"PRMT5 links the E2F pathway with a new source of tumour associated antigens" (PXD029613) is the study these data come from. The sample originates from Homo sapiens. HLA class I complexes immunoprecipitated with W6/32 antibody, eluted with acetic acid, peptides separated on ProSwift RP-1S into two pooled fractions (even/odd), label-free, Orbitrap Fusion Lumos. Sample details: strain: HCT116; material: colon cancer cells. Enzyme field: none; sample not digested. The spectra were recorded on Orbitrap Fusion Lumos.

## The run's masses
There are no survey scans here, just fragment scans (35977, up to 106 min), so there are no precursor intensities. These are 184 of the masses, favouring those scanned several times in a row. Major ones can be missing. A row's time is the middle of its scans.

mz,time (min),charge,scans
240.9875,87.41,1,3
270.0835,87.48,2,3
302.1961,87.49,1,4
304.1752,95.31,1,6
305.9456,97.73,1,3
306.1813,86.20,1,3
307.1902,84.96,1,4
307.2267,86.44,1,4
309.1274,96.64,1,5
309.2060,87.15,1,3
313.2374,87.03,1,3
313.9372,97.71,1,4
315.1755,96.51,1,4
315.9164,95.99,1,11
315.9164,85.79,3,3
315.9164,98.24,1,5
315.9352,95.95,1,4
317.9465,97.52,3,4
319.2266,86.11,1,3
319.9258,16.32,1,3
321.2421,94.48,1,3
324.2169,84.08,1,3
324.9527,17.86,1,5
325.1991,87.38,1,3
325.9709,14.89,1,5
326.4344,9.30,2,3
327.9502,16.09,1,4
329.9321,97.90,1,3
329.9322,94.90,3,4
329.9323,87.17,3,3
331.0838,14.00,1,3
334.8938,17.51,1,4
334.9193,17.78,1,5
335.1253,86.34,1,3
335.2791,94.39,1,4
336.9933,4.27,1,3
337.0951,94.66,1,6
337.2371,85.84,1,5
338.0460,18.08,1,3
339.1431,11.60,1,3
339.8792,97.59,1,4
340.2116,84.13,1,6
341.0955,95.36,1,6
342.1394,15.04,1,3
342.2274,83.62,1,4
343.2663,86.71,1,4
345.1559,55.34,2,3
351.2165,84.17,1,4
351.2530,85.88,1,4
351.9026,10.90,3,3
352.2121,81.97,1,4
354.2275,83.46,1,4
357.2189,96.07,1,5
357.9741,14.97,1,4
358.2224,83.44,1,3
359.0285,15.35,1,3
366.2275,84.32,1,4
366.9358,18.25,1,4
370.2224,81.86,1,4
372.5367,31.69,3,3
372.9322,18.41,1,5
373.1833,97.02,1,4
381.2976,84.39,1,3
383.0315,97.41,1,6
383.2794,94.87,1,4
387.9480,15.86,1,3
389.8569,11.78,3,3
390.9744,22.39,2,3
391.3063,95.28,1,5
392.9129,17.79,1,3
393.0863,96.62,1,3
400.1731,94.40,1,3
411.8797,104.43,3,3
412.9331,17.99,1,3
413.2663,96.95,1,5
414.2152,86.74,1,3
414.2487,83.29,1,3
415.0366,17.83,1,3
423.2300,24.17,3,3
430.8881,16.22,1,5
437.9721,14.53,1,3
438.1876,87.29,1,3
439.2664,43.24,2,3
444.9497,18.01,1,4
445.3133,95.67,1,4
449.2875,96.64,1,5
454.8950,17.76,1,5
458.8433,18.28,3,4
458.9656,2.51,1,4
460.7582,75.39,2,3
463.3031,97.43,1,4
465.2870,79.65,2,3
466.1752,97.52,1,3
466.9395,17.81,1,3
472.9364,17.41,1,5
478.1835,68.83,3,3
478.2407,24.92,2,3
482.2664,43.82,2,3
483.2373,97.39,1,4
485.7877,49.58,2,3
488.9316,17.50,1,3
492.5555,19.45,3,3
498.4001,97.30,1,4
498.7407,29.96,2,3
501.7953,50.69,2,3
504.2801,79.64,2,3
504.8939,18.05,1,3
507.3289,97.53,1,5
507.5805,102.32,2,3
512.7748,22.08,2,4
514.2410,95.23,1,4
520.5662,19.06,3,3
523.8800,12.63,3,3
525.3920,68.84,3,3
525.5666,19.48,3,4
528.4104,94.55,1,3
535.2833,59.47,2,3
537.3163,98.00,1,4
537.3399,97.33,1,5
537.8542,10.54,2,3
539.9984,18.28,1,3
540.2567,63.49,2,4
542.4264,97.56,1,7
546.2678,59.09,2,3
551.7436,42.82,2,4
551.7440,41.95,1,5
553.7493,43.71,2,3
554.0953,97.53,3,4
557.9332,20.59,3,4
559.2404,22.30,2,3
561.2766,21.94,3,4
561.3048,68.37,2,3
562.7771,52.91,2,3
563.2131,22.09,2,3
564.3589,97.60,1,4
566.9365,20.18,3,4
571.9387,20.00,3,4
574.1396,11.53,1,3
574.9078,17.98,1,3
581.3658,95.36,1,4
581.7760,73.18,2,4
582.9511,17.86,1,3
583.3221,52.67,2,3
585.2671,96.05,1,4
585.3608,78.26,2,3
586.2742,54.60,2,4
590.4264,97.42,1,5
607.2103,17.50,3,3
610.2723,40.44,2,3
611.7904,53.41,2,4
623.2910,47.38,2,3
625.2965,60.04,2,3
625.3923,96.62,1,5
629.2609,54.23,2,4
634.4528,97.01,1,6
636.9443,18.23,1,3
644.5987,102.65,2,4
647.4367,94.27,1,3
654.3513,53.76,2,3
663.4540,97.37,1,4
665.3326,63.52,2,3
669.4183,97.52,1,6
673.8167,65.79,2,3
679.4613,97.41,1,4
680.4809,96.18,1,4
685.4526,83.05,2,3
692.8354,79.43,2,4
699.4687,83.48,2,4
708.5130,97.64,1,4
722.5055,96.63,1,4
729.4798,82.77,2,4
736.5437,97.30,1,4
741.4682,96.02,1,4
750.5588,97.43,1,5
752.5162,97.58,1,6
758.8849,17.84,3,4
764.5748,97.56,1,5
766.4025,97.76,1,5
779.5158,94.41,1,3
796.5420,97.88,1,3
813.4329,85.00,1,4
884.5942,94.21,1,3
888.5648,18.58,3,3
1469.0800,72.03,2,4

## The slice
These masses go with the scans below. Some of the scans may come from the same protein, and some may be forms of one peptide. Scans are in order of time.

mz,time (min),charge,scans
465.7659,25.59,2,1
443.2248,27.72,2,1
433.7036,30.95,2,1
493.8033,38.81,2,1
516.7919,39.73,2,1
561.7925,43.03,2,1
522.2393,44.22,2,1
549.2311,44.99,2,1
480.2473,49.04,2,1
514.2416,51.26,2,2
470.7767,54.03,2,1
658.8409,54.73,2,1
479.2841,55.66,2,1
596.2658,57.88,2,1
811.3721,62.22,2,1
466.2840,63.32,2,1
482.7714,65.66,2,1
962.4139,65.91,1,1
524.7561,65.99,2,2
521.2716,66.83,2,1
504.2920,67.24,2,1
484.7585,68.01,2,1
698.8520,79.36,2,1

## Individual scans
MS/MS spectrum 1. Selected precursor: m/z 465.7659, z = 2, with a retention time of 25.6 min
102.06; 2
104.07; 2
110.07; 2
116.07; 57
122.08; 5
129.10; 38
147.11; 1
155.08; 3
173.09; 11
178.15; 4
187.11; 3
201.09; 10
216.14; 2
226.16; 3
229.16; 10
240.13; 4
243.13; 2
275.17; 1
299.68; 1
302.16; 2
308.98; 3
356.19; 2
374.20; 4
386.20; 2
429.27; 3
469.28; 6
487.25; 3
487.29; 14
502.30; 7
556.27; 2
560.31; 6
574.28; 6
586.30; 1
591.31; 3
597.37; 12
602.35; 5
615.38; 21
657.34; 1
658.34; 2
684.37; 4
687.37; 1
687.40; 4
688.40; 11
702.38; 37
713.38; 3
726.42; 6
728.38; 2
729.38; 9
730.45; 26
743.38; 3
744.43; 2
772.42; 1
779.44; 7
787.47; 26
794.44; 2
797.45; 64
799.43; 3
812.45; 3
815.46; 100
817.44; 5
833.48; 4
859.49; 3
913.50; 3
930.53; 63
Fragment matches:
- b8, 815.46
- b8-H2O, 797.45
- parent, 930.53
- y1, 116.07
- b7, 702.38
- a8, 787.47
- y7, 730.45
- a2, 173.09
- b2, 201.09
- y2, 229.16
- b6, 574.28
- y6, 602.35
- internal KGTS, 374.20
- b7-H2O, 684.37
- b5, 487.25
- y8, 859.49
- b4, 386.20
- internal SK, 216.14
- b6-H2O, 556.27
- imm. E, 102.06
Candidate: AEKGTSKLP
Conf.: 99%
Alternatives: n/a
Source protein: Cdc42 effector protein 4 (CDC42EP4, Q9H3Q1)

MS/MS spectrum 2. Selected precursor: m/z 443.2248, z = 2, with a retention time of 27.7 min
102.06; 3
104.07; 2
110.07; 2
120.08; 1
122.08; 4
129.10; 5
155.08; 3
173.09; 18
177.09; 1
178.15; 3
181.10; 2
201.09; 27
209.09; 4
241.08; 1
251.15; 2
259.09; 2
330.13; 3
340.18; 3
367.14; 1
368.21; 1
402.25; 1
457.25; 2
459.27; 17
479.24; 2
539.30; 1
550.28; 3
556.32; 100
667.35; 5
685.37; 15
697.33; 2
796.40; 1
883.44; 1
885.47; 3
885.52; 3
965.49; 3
Fragment matches:
- y6, 556.32
- b2, 201.09
- a2, 173.09
- y5, 459.27
- y7, 685.37
- y7-H2O, 667.35
- b3, 330.13
- internal PG, 155.08
- imm. E, 102.06
- internal EE, 259.09
- b7, 697.33
- internal EE-H2O, 241.08
- y4, 402.25
- y6-NH3, 539.30
- internal PGGR, 368.21
- y8-H2O, 796.40
Candidate: AEEPGGRAV
Conf.: 99%
Alternatives: n/a
Source protein: Storkhead-box protein 1 (STOX1, Q6ZVD7)

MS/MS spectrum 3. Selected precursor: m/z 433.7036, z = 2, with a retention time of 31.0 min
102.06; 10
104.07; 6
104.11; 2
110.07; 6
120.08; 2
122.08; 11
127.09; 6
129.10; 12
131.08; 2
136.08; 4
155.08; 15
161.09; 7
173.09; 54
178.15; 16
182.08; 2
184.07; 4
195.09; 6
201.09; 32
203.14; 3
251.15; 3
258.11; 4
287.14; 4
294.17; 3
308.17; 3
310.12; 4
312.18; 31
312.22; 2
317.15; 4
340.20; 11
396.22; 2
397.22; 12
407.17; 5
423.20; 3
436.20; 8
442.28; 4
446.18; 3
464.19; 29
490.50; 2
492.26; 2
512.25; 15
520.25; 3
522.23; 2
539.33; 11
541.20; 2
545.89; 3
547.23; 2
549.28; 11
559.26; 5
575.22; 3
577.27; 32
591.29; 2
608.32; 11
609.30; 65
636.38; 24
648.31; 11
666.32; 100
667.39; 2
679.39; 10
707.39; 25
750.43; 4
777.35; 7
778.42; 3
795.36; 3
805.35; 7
Fragment matches:
- y7, 666.32
- y6, 609.30
- a2, 173.09
- b2, 201.09
- y5, 512.25
- internal GP, 155.08
- y4, 397.22
- y7-H2O, 648.31
- y3, 340.20
- imm. E, 102.06
- b8, 777.35
- internal GP-CO, 127.09
- imm. H, 110.07
- internal GH, 195.09
- internal PDGH, 407.17
- internal DGH, 310.12
- b3, 258.11
- y2, 203.14
- internal DGHL, 423.20
- internal HL, 251.15
- internal PDGHL, 520.25
- y8, 795.36
- internal GHL, 308.17
- y6-H2O, 591.29
Candidate: AEGPDGHLA
Conf.: 99%
Alternatives: n/a
Source protein: Transcription factor Ovo-like 2 (OVOL2, Q9BRP0)

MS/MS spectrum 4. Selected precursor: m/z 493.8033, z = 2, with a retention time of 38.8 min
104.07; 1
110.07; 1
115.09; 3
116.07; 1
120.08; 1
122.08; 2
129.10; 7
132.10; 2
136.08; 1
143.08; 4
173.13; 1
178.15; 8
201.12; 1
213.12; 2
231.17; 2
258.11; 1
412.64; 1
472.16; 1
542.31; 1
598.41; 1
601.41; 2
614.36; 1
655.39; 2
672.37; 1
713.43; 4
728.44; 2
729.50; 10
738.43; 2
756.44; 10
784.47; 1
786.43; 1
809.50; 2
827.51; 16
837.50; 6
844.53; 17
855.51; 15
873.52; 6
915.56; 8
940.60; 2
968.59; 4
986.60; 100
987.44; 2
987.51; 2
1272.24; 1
Fragment matches:
- parent, 986.60
- y7, 844.53
- a8, 827.51
- b8, 855.51
- y6, 729.50
- b7, 756.44
- y8, 915.56
- b8-H2O, 837.50
- b2, 143.08
- a2, 115.09
- y2, 231.17
- y5, 601.41
- b6, 655.39
- a7, 728.44
- y1, 132.10
- b7-H2O, 738.43
- b3, 258.11
- b5, 542.31
Candidate: AADKRLTVL
Conf.: 99%
Alternatives: n/a
Source protein: AF4/FMR2 family member 4 (AFF4, Q9UHB7)

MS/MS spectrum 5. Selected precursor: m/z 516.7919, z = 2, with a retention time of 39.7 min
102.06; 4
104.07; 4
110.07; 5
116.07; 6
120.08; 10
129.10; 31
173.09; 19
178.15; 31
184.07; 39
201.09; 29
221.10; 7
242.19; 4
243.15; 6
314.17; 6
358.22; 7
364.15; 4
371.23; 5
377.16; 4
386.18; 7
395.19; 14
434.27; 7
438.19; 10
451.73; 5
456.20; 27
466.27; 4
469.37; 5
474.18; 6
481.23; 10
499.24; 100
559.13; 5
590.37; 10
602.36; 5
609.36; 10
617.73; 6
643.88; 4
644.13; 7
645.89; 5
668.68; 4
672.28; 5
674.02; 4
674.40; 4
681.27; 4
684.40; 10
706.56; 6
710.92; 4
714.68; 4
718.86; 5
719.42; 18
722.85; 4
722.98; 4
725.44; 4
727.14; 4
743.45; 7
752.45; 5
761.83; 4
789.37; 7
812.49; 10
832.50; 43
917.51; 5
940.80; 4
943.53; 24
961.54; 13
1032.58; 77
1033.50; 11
Fragment matches:
- parent, 1032.58
- y7, 832.50
- b2, 201.09
- b8, 943.53
- a2, 173.09
- y6, 719.42
- y8, 961.54
- y5, 590.37
- b7, 812.49
- b6, 684.40
- y2, 221.10
- b3, 314.17
- internal LEK, 371.23
- imm. E, 102.06
Candidate: AELEKLKMA
Conf.: 99%
Alternatives: n/a
Source protein: Homeobox protein MSX-1 (MSX1, P28360) (or a close relative)

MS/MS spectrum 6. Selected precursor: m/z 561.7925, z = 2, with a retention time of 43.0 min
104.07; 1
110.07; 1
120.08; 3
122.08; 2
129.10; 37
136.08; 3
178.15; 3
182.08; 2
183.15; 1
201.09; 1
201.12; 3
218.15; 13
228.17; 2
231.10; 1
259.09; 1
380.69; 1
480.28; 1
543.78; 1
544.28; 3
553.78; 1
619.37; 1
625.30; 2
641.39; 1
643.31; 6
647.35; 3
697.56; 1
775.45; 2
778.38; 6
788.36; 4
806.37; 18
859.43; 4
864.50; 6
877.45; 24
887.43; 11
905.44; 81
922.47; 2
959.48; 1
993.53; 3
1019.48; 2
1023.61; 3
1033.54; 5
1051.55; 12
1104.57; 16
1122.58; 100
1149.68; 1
Fragment matches:
- parent, 1122.58
- b7, 905.44
- a7, 877.45
- b6, 806.37
- y2, 218.15
- b7-H2O, 887.43
- a6, 778.38
- b5, 643.31
- y7, 864.50
- b8, 1033.54
- b6-H2O, 788.36
- imm. Y, 136.08
- y2-NH3, 201.12
- b5-H2O, 625.30
- a2, 231.10
- y4, 480.28
- b2, 259.09
Candidate: EELRDYVKA
Conf.: 99%
Alternatives: n/a
Source protein: Cytoplasmic dynein 1 heavy chain 1 (DYNC1H1, Q14204)

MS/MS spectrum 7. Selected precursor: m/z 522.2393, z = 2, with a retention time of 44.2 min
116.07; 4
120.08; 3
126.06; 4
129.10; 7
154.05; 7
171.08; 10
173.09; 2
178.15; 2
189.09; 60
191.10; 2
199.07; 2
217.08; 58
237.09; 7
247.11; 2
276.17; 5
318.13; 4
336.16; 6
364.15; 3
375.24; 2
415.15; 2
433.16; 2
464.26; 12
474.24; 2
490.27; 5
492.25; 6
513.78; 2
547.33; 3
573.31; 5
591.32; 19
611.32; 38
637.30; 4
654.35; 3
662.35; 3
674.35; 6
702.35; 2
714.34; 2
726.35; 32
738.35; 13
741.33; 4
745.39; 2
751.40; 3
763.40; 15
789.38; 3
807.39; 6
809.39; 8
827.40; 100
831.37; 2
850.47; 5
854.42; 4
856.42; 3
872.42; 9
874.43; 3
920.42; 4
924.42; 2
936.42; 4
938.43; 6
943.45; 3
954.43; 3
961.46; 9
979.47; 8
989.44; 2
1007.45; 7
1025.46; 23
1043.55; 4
Fragment matches:
- y7, 827.40
- a2, 189.09
- b2, 217.08
- y5, 611.32
- y6, 726.35
- y7-CH4SO, 763.40
- y4, 464.26
- y7-H2O, 809.39
- y2, 237.09
- internal TDFK, 492.25
- y3, 336.16
- b7, 807.39
- y8-H2O, 938.43
- internal FK, 276.17
- internal DFKV, 490.27
- b3, 318.13
- b8-H2O, 936.42
- b7-H2O, 789.38
- y6-CH4SO, 662.35
- y5-CH4SO, 547.33
- imm. F, 120.08
- internal TDF, 364.15
- b8, 954.43
- b2-H2O, 199.07
- b4, 433.16
- b4-H2O, 415.15
- internal VM[+15.9949], 247.11
- internal FKV, 375.24
- y2-CH4SO, 173.09
Candidate: SETDFKVM[+15.9949]A
Conf.: 99%
Alternatives: n/a
Source protein: Pre-mRNA-splicing regulator WTAP (WTAP, Q15007)

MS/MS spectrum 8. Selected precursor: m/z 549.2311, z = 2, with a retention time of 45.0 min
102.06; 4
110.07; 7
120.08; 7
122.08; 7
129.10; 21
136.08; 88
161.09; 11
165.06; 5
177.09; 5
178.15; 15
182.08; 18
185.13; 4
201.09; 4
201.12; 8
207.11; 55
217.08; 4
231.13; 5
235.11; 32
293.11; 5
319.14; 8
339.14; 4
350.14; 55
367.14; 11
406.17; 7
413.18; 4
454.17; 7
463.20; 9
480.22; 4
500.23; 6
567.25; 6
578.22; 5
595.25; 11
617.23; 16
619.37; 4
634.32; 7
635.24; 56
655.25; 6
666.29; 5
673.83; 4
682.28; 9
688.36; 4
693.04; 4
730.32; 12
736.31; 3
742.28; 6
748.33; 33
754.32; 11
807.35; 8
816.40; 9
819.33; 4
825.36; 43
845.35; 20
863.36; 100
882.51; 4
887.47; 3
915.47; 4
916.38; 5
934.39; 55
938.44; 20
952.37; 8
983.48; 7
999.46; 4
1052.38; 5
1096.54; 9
Fragment matches: -
Candidate: no peptide assigned

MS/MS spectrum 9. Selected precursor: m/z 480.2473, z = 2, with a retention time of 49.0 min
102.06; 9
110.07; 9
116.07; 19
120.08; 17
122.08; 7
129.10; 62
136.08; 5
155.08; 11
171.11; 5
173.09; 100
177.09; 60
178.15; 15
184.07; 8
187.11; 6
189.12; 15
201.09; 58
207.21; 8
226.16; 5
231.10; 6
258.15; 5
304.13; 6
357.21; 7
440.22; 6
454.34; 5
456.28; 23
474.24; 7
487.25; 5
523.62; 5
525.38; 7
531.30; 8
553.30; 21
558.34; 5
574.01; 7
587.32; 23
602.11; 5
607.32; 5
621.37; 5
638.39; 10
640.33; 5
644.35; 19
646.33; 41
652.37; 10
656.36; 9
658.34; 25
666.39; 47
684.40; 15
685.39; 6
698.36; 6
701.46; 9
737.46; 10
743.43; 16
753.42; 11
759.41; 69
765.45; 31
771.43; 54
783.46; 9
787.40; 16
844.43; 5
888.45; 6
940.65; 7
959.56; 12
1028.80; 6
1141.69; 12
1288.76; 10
Fragment matches:
- y2, 173.09
- y7, 759.41
- b2, 201.09
- y6, 646.33
- internal LDKV, 456.28
- y1, 116.07
- b7, 787.40
- y2-H2O, 155.08
- imm. E, 102.06
- b6, 656.36
- y5, 531.30
- internal LDK, 357.21
- internal DKVM, 474.24
- y8, 888.45
- y3, 304.13
- b8, 844.43
Candidate: AELDKVMGP
Conf.: 99%
Alternatives: n/a
Source protein: AF4/FMR2 family member 4 (AFF4, Q9UHB7)

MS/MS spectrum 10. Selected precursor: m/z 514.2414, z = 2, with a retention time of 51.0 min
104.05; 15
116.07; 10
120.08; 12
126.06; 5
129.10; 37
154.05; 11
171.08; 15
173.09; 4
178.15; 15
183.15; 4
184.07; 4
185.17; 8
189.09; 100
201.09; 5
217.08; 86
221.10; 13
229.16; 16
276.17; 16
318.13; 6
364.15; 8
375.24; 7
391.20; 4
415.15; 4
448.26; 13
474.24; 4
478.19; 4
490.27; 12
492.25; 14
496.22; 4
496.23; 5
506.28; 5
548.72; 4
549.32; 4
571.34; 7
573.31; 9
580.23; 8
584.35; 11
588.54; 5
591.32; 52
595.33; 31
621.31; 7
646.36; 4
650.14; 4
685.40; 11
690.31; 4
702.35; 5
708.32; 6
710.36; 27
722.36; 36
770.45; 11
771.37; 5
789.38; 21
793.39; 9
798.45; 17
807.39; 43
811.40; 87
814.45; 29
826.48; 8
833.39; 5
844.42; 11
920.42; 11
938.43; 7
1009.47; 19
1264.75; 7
Relative to scan 7, the neutral mass is about 16.00 Da lighter. The peaks in common include scan 7's b2, b3 and b7. Moved by the same mass: that scan's b8 to 938.43, y2 to 221.10, y4 to 448.26, y5 to 595.33, y6 to 710.36.
Fragment matches:
- a2, 189.09
- y7, 811.40
- b2, 217.08
- b7, 807.39
- y5, 595.33
- y6, 710.36
- b7-H2O, 789.38
- internal FK, 276.17
- imm. M, 104.05
- internal TDFK, 492.25
- y2, 221.10
- y4, 448.26
- imm. F, 120.08
- internal DFKV, 490.27
- b8-H2O, 920.42
- y7-H2O, 793.39
- b5, 580.23
- internal TDF, 364.15
- internal FKV, 375.24
- b8, 938.43
- b6, 708.32
- b3, 318.13
- internal FKVM, 506.28
- internal DFK, 391.20
- b4-H2O, 415.15
- b6-H2O, 690.31
Candidate: SETDFKVMA
Conf.: 99%
Alternatives: n/a
Source protein: Pre-mRNA-splicing regulator WTAP (WTAP, Q15007)

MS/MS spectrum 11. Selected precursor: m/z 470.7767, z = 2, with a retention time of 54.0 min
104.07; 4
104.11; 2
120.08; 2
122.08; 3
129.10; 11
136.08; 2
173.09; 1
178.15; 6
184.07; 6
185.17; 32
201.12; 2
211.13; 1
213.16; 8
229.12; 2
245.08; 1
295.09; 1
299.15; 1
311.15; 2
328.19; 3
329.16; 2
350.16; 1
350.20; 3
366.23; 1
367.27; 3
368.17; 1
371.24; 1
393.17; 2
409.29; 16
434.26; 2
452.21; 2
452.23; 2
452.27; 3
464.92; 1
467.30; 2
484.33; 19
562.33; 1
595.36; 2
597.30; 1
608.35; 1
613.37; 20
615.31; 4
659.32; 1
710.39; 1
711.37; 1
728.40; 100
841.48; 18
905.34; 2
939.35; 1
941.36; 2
Fragment matches:
- y6, 728.40
- a2, 185.17
- y5, 613.37
- y4, 484.33
- y7, 841.48
- b2, 213.16
- b3, 328.19
- y4-NH3, 467.30
- internal ID-CO, 201.12
- internal ID, 229.12
- y5-H2O, 595.36
- y6-H2O, 710.39
- y6-NH3, 711.37
- internal DE, 245.08
Candidate: VIDEPVRL
Conf.: 85%
Alternatives: VLDELVRP (5%)
Source protein: Proliferation marker protein Ki-67 (MKI67, P46013)

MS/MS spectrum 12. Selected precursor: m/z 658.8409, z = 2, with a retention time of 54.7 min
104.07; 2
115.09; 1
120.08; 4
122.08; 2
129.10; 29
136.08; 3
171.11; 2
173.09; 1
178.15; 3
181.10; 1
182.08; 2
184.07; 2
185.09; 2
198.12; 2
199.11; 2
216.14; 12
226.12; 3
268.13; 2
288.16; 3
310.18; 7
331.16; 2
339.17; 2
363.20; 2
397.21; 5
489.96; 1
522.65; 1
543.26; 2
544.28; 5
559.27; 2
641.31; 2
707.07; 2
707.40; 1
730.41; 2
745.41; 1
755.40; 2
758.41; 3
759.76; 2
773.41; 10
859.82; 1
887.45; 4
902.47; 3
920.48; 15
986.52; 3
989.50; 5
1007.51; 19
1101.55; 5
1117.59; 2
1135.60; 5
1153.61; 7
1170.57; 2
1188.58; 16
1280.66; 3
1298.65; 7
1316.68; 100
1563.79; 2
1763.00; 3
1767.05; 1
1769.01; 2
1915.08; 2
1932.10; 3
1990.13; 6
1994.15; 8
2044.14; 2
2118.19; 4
Fragment matches:
- parent, 1316.68
- b9, 1007.51
- y10, 1188.58
- b8, 920.48
- b2, 216.14
- b7, 773.41
- y2, 310.18
- y4, 544.28
- y9, 1101.55
- b10, 1135.60
- b9-H2O, 989.50
- y3, 397.21
- imm. F, 120.08
- y7, 887.45
- y8, 986.52
- b8-H2O, 902.47
- y6, 758.41
- imm. Y, 136.08
- b2-H2O, 198.12
- y1, 182.08
- y10-H2O, 1170.57
- b10-H2O, 1117.59
- internal FSK, 363.20
- b5, 559.27
- b3, 331.16
- b2-NH3, 199.11
- b7-H2O, 755.40
- a7, 745.41
Candidate: KSDVETIFSKY
Conf.: 99%
Alternatives: n/a
Source protein: RNA-binding protein Raly (RALY, Q9UKM9)

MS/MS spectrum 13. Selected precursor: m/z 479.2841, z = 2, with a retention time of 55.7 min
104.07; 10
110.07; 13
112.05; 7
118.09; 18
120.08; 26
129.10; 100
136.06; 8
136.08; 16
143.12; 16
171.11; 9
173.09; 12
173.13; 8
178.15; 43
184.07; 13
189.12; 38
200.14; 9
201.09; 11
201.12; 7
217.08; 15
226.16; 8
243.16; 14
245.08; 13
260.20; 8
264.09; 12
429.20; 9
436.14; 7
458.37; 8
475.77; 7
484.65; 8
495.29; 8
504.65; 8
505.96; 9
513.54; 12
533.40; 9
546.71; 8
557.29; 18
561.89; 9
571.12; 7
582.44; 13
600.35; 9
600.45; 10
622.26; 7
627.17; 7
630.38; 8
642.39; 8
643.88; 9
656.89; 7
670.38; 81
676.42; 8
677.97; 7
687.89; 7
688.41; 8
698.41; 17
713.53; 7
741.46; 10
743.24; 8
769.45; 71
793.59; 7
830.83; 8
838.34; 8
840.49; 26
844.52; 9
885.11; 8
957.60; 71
Fragment matches:
- b6, 670.38
- b7, 769.45
- y2, 189.12
- b8, 840.49
- b5, 557.29
- y1, 118.09
- a7, 741.46
- y2-H2O, 171.11
- a6, 642.39
Candidate: TLQDVLVAV
Conf.: 80%
Alternatives: something else (20%)
Source protein: Dual oxidase 1 (DUOX1, Q9NRD9), if the peptide is right

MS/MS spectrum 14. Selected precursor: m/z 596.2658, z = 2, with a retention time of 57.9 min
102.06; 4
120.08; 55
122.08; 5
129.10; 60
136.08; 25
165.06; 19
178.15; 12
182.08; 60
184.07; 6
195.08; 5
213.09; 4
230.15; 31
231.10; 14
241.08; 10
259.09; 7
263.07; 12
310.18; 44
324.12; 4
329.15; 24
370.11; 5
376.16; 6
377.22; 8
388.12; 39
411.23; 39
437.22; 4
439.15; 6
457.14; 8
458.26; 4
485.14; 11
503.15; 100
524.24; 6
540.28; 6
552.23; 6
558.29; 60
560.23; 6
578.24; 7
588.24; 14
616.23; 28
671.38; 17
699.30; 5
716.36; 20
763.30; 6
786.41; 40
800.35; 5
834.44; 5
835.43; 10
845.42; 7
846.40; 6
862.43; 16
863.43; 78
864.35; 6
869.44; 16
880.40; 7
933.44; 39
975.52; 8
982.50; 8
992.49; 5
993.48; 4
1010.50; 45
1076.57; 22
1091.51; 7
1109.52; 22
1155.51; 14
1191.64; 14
Fragment matches:
- b4-H2O, 503.15
- y4, 558.29
- y1, 182.08
- imm. F, 120.08
- y2, 310.18
- y6, 786.41
- y7, 933.44
- b3-H2O, 388.12
- y3, 411.23
- internal TK, 230.15
- b5-H2O, 616.23
- imm. Y, 136.08
- y5, 671.38
- y7-CH4SO, 869.44
- a2, 231.10
- internal M[+15.9949]D, 263.07
- b2-H2O, 241.08
- internal FTK, 377.22
- b2, 259.09
- b6-H2O, 763.30
- b7-H2O, 864.35
- internal M[+15.9949]DL, 376.16
- y4-H2O, 540.28
- a1, 102.06
Candidate: EEM[+15.9949]DLFTKY
Conf.: 99%
Alternatives: n/a
Source protein: Serine/threonine-protein phosphatase 2A regulatory subunit B'' subunit gamma (PPP2R3C, Q969Q6)

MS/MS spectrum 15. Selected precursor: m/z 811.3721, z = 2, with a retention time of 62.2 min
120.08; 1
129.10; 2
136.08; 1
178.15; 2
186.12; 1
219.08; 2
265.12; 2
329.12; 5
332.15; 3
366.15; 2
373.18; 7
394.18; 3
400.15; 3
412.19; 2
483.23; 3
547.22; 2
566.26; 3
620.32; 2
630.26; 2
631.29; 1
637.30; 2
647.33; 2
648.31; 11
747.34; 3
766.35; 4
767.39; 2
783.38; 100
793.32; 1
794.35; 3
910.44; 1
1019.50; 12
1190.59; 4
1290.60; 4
Fragment matches:
- y9, 1019.50
- b11, 1290.60
- y3, 332.15
- y5, 566.26
- y7^2, 412.19
- y6, 637.30
Candidate: [+42.0106]-MEDGKPVWAPHPTD
Conf.: 90%
Alternatives: n/a
Source protein: Unconventional myosin-VI (MYO6, Q9UM54)

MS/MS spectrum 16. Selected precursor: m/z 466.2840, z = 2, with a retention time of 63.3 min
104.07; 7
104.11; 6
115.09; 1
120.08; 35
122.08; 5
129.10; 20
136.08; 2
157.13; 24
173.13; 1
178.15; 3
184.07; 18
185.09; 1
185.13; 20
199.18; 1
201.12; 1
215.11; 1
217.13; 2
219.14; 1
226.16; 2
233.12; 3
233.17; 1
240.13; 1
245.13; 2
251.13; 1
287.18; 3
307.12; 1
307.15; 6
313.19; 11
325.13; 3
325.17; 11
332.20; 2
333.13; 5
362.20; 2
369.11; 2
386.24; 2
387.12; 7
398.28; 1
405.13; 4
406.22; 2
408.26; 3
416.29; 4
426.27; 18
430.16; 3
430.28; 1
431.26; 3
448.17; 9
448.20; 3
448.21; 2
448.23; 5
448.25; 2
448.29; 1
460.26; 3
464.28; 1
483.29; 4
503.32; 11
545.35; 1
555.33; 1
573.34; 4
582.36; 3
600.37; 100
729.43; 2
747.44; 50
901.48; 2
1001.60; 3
Fragment matches:
- y6, 600.37
- y7, 747.44
- imm. F, 120.08
- a2, 157.13
- b2, 185.13
- b5, 573.34
- b4, 460.26
- b3, 332.20
- a5, 545.35
- b5-H2O, 555.33
Candidate: AIFQLGLAV
Conf.: 85%
Alternatives: something else (15%)
Source protein: TBC1 domain family member 8 (TBC1D8, O95759)

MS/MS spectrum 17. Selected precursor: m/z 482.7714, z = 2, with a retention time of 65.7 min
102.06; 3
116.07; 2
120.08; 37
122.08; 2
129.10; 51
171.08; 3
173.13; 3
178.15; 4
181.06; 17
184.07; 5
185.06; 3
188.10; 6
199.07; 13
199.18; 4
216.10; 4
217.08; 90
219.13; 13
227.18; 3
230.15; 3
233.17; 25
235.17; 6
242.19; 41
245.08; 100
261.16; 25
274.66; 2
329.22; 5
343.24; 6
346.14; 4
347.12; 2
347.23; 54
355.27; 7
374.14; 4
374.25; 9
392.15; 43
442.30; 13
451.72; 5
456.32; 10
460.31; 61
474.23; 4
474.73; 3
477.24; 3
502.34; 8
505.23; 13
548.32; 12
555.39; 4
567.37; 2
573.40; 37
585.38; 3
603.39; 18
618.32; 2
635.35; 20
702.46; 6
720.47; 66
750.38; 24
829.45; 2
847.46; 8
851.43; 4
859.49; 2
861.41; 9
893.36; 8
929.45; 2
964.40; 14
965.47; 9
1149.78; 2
Fragment matches:
- b2, 245.08
- a2, 217.08
- y6, 720.47
- y4, 460.31
- y3, 347.23
- b3, 392.15
- internal IK, 242.19
- y5, 573.40
- imm. F, 120.08
- internal FI, 261.16
- internal FI-CO, 233.17
- b4, 505.23
- y4-H2O, 442.30
- y2, 219.13
- internal IIKT, 456.32
- internal FII, 374.25
- internal FIIK, 502.34
- b7, 847.46
- internal IIK, 355.27
- internal IKT, 343.24
- y6-H2O, 702.46
- y3-H2O, 329.22
- y5-H2O, 555.39
- b3-H2O, 374.14
- internal II-CO, 199.18
- a4, 477.24
- internal KT, 230.15
- imm. E, 102.06
- internal II, 227.18
- b5, 618.32
- b7-H2O, 829.45
Candidate: DEFIIKTV
Conf.: 99%
Alternatives: n/a
Source protein: Phosphatidylinositol 4-phosphate 5-kinase type-1 alpha (PIP5K1A, Q99755) (or a close relative)

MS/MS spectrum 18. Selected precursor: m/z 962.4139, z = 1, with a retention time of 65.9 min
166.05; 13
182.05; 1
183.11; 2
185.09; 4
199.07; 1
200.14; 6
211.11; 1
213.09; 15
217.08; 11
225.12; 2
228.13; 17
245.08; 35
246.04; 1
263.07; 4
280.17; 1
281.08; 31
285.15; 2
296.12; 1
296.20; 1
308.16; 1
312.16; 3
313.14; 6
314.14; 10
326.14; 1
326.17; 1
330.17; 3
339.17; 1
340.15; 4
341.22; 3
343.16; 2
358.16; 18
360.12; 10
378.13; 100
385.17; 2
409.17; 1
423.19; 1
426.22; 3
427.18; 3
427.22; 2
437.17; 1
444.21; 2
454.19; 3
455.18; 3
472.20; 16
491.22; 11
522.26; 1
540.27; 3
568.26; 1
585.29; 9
Fragment matches:
- y3, 378.13
- b2, 245.08
- y2, 281.08
- b3, 358.16
- internal IN, 228.13
- b4, 472.20
- internal PD, 213.09
- y1, 166.05
- y4, 491.22
- a2, 217.08
- y3-CH4SO, 314.14
- y3-H2O, 360.12
- b5, 585.29
- internal IN-CO, 200.14
- internal PD-CO, 185.09
- y2-H2O, 263.07
- b4-NH3, 455.18
- a3, 330.17
- b4-H2O, 454.19
- internal INL, 341.22
- a4, 444.21
- y4-CH4SO, 427.22
- internal LPD, 326.17
- b5-NH3, 568.26
Candidate: DEINLPDM[+15.9949]
Conf.: 99%
Alternatives: n/a
Source protein: Cytoplasmic dynein 1 heavy chain 1 (DYNC1H1, Q14204)

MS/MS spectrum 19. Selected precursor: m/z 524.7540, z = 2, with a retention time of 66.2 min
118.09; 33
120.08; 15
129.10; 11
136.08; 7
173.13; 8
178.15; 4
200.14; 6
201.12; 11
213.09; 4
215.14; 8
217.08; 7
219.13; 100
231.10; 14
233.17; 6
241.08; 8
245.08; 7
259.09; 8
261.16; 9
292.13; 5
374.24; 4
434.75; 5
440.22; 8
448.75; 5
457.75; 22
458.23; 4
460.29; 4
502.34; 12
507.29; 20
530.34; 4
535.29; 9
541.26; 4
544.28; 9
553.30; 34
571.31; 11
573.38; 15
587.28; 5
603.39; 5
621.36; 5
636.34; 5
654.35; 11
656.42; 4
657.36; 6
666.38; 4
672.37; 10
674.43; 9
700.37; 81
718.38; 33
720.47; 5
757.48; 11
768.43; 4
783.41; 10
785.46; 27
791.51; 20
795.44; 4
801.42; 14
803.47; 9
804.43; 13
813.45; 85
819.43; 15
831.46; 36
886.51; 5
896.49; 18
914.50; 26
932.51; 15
Fragment matches: -
Candidate: no confident match
Several fragments fit a peptide of similar m/z: EEAKIFITV (2+, m/z 525.30): y1 118.09, y2 219.13, b2 259.09, b4 458.23, b5 571.31, b6 718.38, y6 720.47, y7 791.51, b7 831.46, b8 932.51

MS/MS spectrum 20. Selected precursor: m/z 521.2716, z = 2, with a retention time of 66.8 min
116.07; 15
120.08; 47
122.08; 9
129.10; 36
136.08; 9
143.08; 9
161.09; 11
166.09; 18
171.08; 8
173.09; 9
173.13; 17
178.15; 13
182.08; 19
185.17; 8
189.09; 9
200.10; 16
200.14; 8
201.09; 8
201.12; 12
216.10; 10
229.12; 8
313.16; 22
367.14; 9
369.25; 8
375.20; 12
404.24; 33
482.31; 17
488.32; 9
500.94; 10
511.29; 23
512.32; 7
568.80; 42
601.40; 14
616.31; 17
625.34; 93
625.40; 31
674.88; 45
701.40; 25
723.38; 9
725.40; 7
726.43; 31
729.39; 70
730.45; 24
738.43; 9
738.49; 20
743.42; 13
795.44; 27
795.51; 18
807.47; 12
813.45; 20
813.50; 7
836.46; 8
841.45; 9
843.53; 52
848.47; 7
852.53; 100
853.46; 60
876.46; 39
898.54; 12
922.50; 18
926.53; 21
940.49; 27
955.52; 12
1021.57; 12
Fragment matches:
- b7, 729.39
- y7, 853.46
- imm. F, 120.08
- b8, 876.46
- y8, 940.49
- a7, 701.40
- y2, 313.16
- y1, 166.09
- b6, 616.31
- a2, 161.09
- y6, 738.43
- b2, 189.09
- b2-H2O, 171.08
- a8, 848.47
Candidate: TSDGRVIFF
Conf.: 99%
Alternatives: n/a
Source protein: Glycerol-3-phosphate dehydrogenase, mitochondrial (GPD2, P43304)

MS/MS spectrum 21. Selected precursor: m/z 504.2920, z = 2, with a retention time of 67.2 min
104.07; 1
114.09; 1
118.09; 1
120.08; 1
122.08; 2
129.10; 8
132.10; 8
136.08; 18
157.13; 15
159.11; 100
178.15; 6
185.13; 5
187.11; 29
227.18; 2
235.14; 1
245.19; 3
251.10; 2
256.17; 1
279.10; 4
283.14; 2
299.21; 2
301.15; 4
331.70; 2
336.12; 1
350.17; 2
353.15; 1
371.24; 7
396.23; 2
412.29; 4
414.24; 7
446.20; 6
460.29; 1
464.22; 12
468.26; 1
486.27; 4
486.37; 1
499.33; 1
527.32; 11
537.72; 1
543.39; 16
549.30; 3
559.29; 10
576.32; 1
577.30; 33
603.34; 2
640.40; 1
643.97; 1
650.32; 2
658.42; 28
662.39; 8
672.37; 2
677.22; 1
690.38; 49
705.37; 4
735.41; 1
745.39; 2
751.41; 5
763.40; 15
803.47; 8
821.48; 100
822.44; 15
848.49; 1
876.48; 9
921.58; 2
Fragment matches:
- a2, 159.11
- y7, 821.48
- b2, 187.11
- y6, 658.42
- imm. Y, 136.08
- y5, 543.39
- b7, 763.40
- internal YDGK, 464.22
- b8, 876.48
- y7-H2O, 803.47
- y1, 132.10
- internal DGKL, 414.24
- internal GKLL, 412.29
- internal YD, 279.10
- internal DGK, 301.15
- y2, 245.19
- b3, 350.17
- internal YD-CO, 251.10
- b6, 650.32
- internal GKL, 299.21
- y2-H2O, 227.18
- b7-H2O, 745.39
- a7, 735.41
- y4, 486.37
- a8, 848.49
- internal YDG, 336.12
- y1-H2O, 114.09
- y6-H2O, 640.40
Candidate: SVYDGKLLI
Conf.: 99%
Alternatives: n/a
Source protein: Serum paraoxonase/arylesterase 2 (PON2, Q15165)

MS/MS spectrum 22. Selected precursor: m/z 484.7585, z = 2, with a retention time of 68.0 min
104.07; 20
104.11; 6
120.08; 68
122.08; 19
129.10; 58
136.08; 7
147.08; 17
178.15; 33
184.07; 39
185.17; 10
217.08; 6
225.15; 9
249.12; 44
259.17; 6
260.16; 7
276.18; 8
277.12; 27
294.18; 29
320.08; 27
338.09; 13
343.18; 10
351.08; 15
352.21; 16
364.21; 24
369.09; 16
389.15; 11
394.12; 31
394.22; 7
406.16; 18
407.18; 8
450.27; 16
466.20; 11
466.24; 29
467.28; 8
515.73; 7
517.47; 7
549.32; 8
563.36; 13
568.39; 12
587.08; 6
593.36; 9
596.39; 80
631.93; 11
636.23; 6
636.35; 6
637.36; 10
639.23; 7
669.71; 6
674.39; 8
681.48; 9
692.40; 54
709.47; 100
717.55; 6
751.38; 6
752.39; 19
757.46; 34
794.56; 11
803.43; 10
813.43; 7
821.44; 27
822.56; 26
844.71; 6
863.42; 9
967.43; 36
Fragment matches:
- imm. F, 120.08
- y6, 692.40
- a2, 249.12
- y2, 294.18
- y7, 821.44
- b2, 277.12
- b3, 406.16
- y4, 450.27
- y5, 563.36
- b7, 803.43
- y6-H2O, 674.39
Candidate: FEELGVKF
Conf.: 99%
Alternatives: n/a
Source protein: Lactoylglutathione lyase (GLO1, Q04760)

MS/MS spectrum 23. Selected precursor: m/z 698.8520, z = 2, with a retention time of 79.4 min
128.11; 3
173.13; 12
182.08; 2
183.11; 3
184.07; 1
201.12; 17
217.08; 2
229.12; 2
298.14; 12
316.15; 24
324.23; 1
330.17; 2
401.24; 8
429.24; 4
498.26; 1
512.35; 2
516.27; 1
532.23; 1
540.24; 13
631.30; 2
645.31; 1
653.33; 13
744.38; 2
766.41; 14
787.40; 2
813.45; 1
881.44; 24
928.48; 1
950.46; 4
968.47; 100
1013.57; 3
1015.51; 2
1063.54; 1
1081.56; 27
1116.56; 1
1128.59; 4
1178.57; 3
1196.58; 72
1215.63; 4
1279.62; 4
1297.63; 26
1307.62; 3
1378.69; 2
Fragment matches:
- y8, 968.47
- y10, 1196.58
- y9, 1081.56
- y11, 1297.63
- y7, 881.44
- b3, 316.15
- b2, 201.12
- y6, 766.41
- y4, 540.24
- y5, 653.33
- a2, 173.13
- b3-H2O, 298.14
- a4, 401.24
- b4, 429.24
- y8-H2O, 950.46
- y11-H2O, 1279.62
- b11, 1215.63
- b10, 1128.59
- y10-H2O, 1178.57
- b9, 1013.57
- b2-H2O, 183.11
- b6, 631.30
- y1, 182.08
- internal TD, 217.08
- b7, 744.38
- internal TDI, 330.17
- internal DI, 229.12
- b5, 516.27
- b5-H2O, 498.26
- y9-H2O, 1063.54
Candidate: VTDISDLIRDSY
Conf.: 99%
Alternatives: n/a
Source protein: TBC1 domain family member 8 (TBC1D8, O95759)

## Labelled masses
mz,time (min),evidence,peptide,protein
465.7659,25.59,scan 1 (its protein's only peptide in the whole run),AEKGTSKLP,CDC42EP4 (rests on one peptide)
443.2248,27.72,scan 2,AEEPGGRAV,STOX1
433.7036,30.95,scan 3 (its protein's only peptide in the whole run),AEGPDGHLA,OVOL2 (rests on one peptide)
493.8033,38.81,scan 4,AADKRLTVL,AFF4
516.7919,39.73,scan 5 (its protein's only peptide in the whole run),AELEKLKMA,MSX1 (or a close relative) (rests on one peptide)
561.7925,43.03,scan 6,EELRDYVKA,DYNC1H1
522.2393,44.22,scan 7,SETDFKVM[+15.9949]A,WTAP
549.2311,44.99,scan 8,unknown,-
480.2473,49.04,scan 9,AELDKVMGP,AFF4
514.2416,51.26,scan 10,SETDFKVMA,WTAP
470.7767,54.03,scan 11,VIDEPVRL,MKI67
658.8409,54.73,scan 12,KSDVETIFSKY,RALY
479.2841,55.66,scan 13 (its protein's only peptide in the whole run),TLQDVLVAV (uncertain),"DUOX1, if the peptide is right (rests on one peptide)"
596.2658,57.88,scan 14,EEM[+15.9949]DLFTKY,PPP2R3C
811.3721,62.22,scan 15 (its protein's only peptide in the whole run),[+42.0106]-MEDGKPVWAPHPTD,MYO6 (rests on one peptide)
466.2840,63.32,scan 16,AIFQLGLAV,TBC1D8
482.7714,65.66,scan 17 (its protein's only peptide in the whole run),DEFIIKTV,PIP5K1A (or a close relative) (rests on one peptide)
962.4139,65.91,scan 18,DEINLPDM[+15.9949],DYNC1H1
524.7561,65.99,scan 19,unknown,-
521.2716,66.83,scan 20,TSDGRVIFF,GPD2
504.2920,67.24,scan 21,SVYDGKLLI,PON2
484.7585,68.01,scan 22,FEELGVKF,GLO1
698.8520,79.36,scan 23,VTDISDLIRDSY,TBC1D8

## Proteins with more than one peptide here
- Scans 4 and 9: 2 peptides of AF4/FMR2 family member 4 (AFF4, Q9UHB7). These scans cover residues 993-1001 and 1125-1133 of its 1163 residues.
- Scans 6 and 18: 2 peptides of Cytoplasmic dynein 1 heavy chain 1 (DYNC1H1, Q14204). These scans cover residues 2664-2671 and 2887-2895 of its 4646 residues.
- Scans 16 and 23: 2 peptides of TBC1 domain family member 8 (TBC1D8, O95759). These scans cover residues 695-703 and 757-768 of its 1140 residues.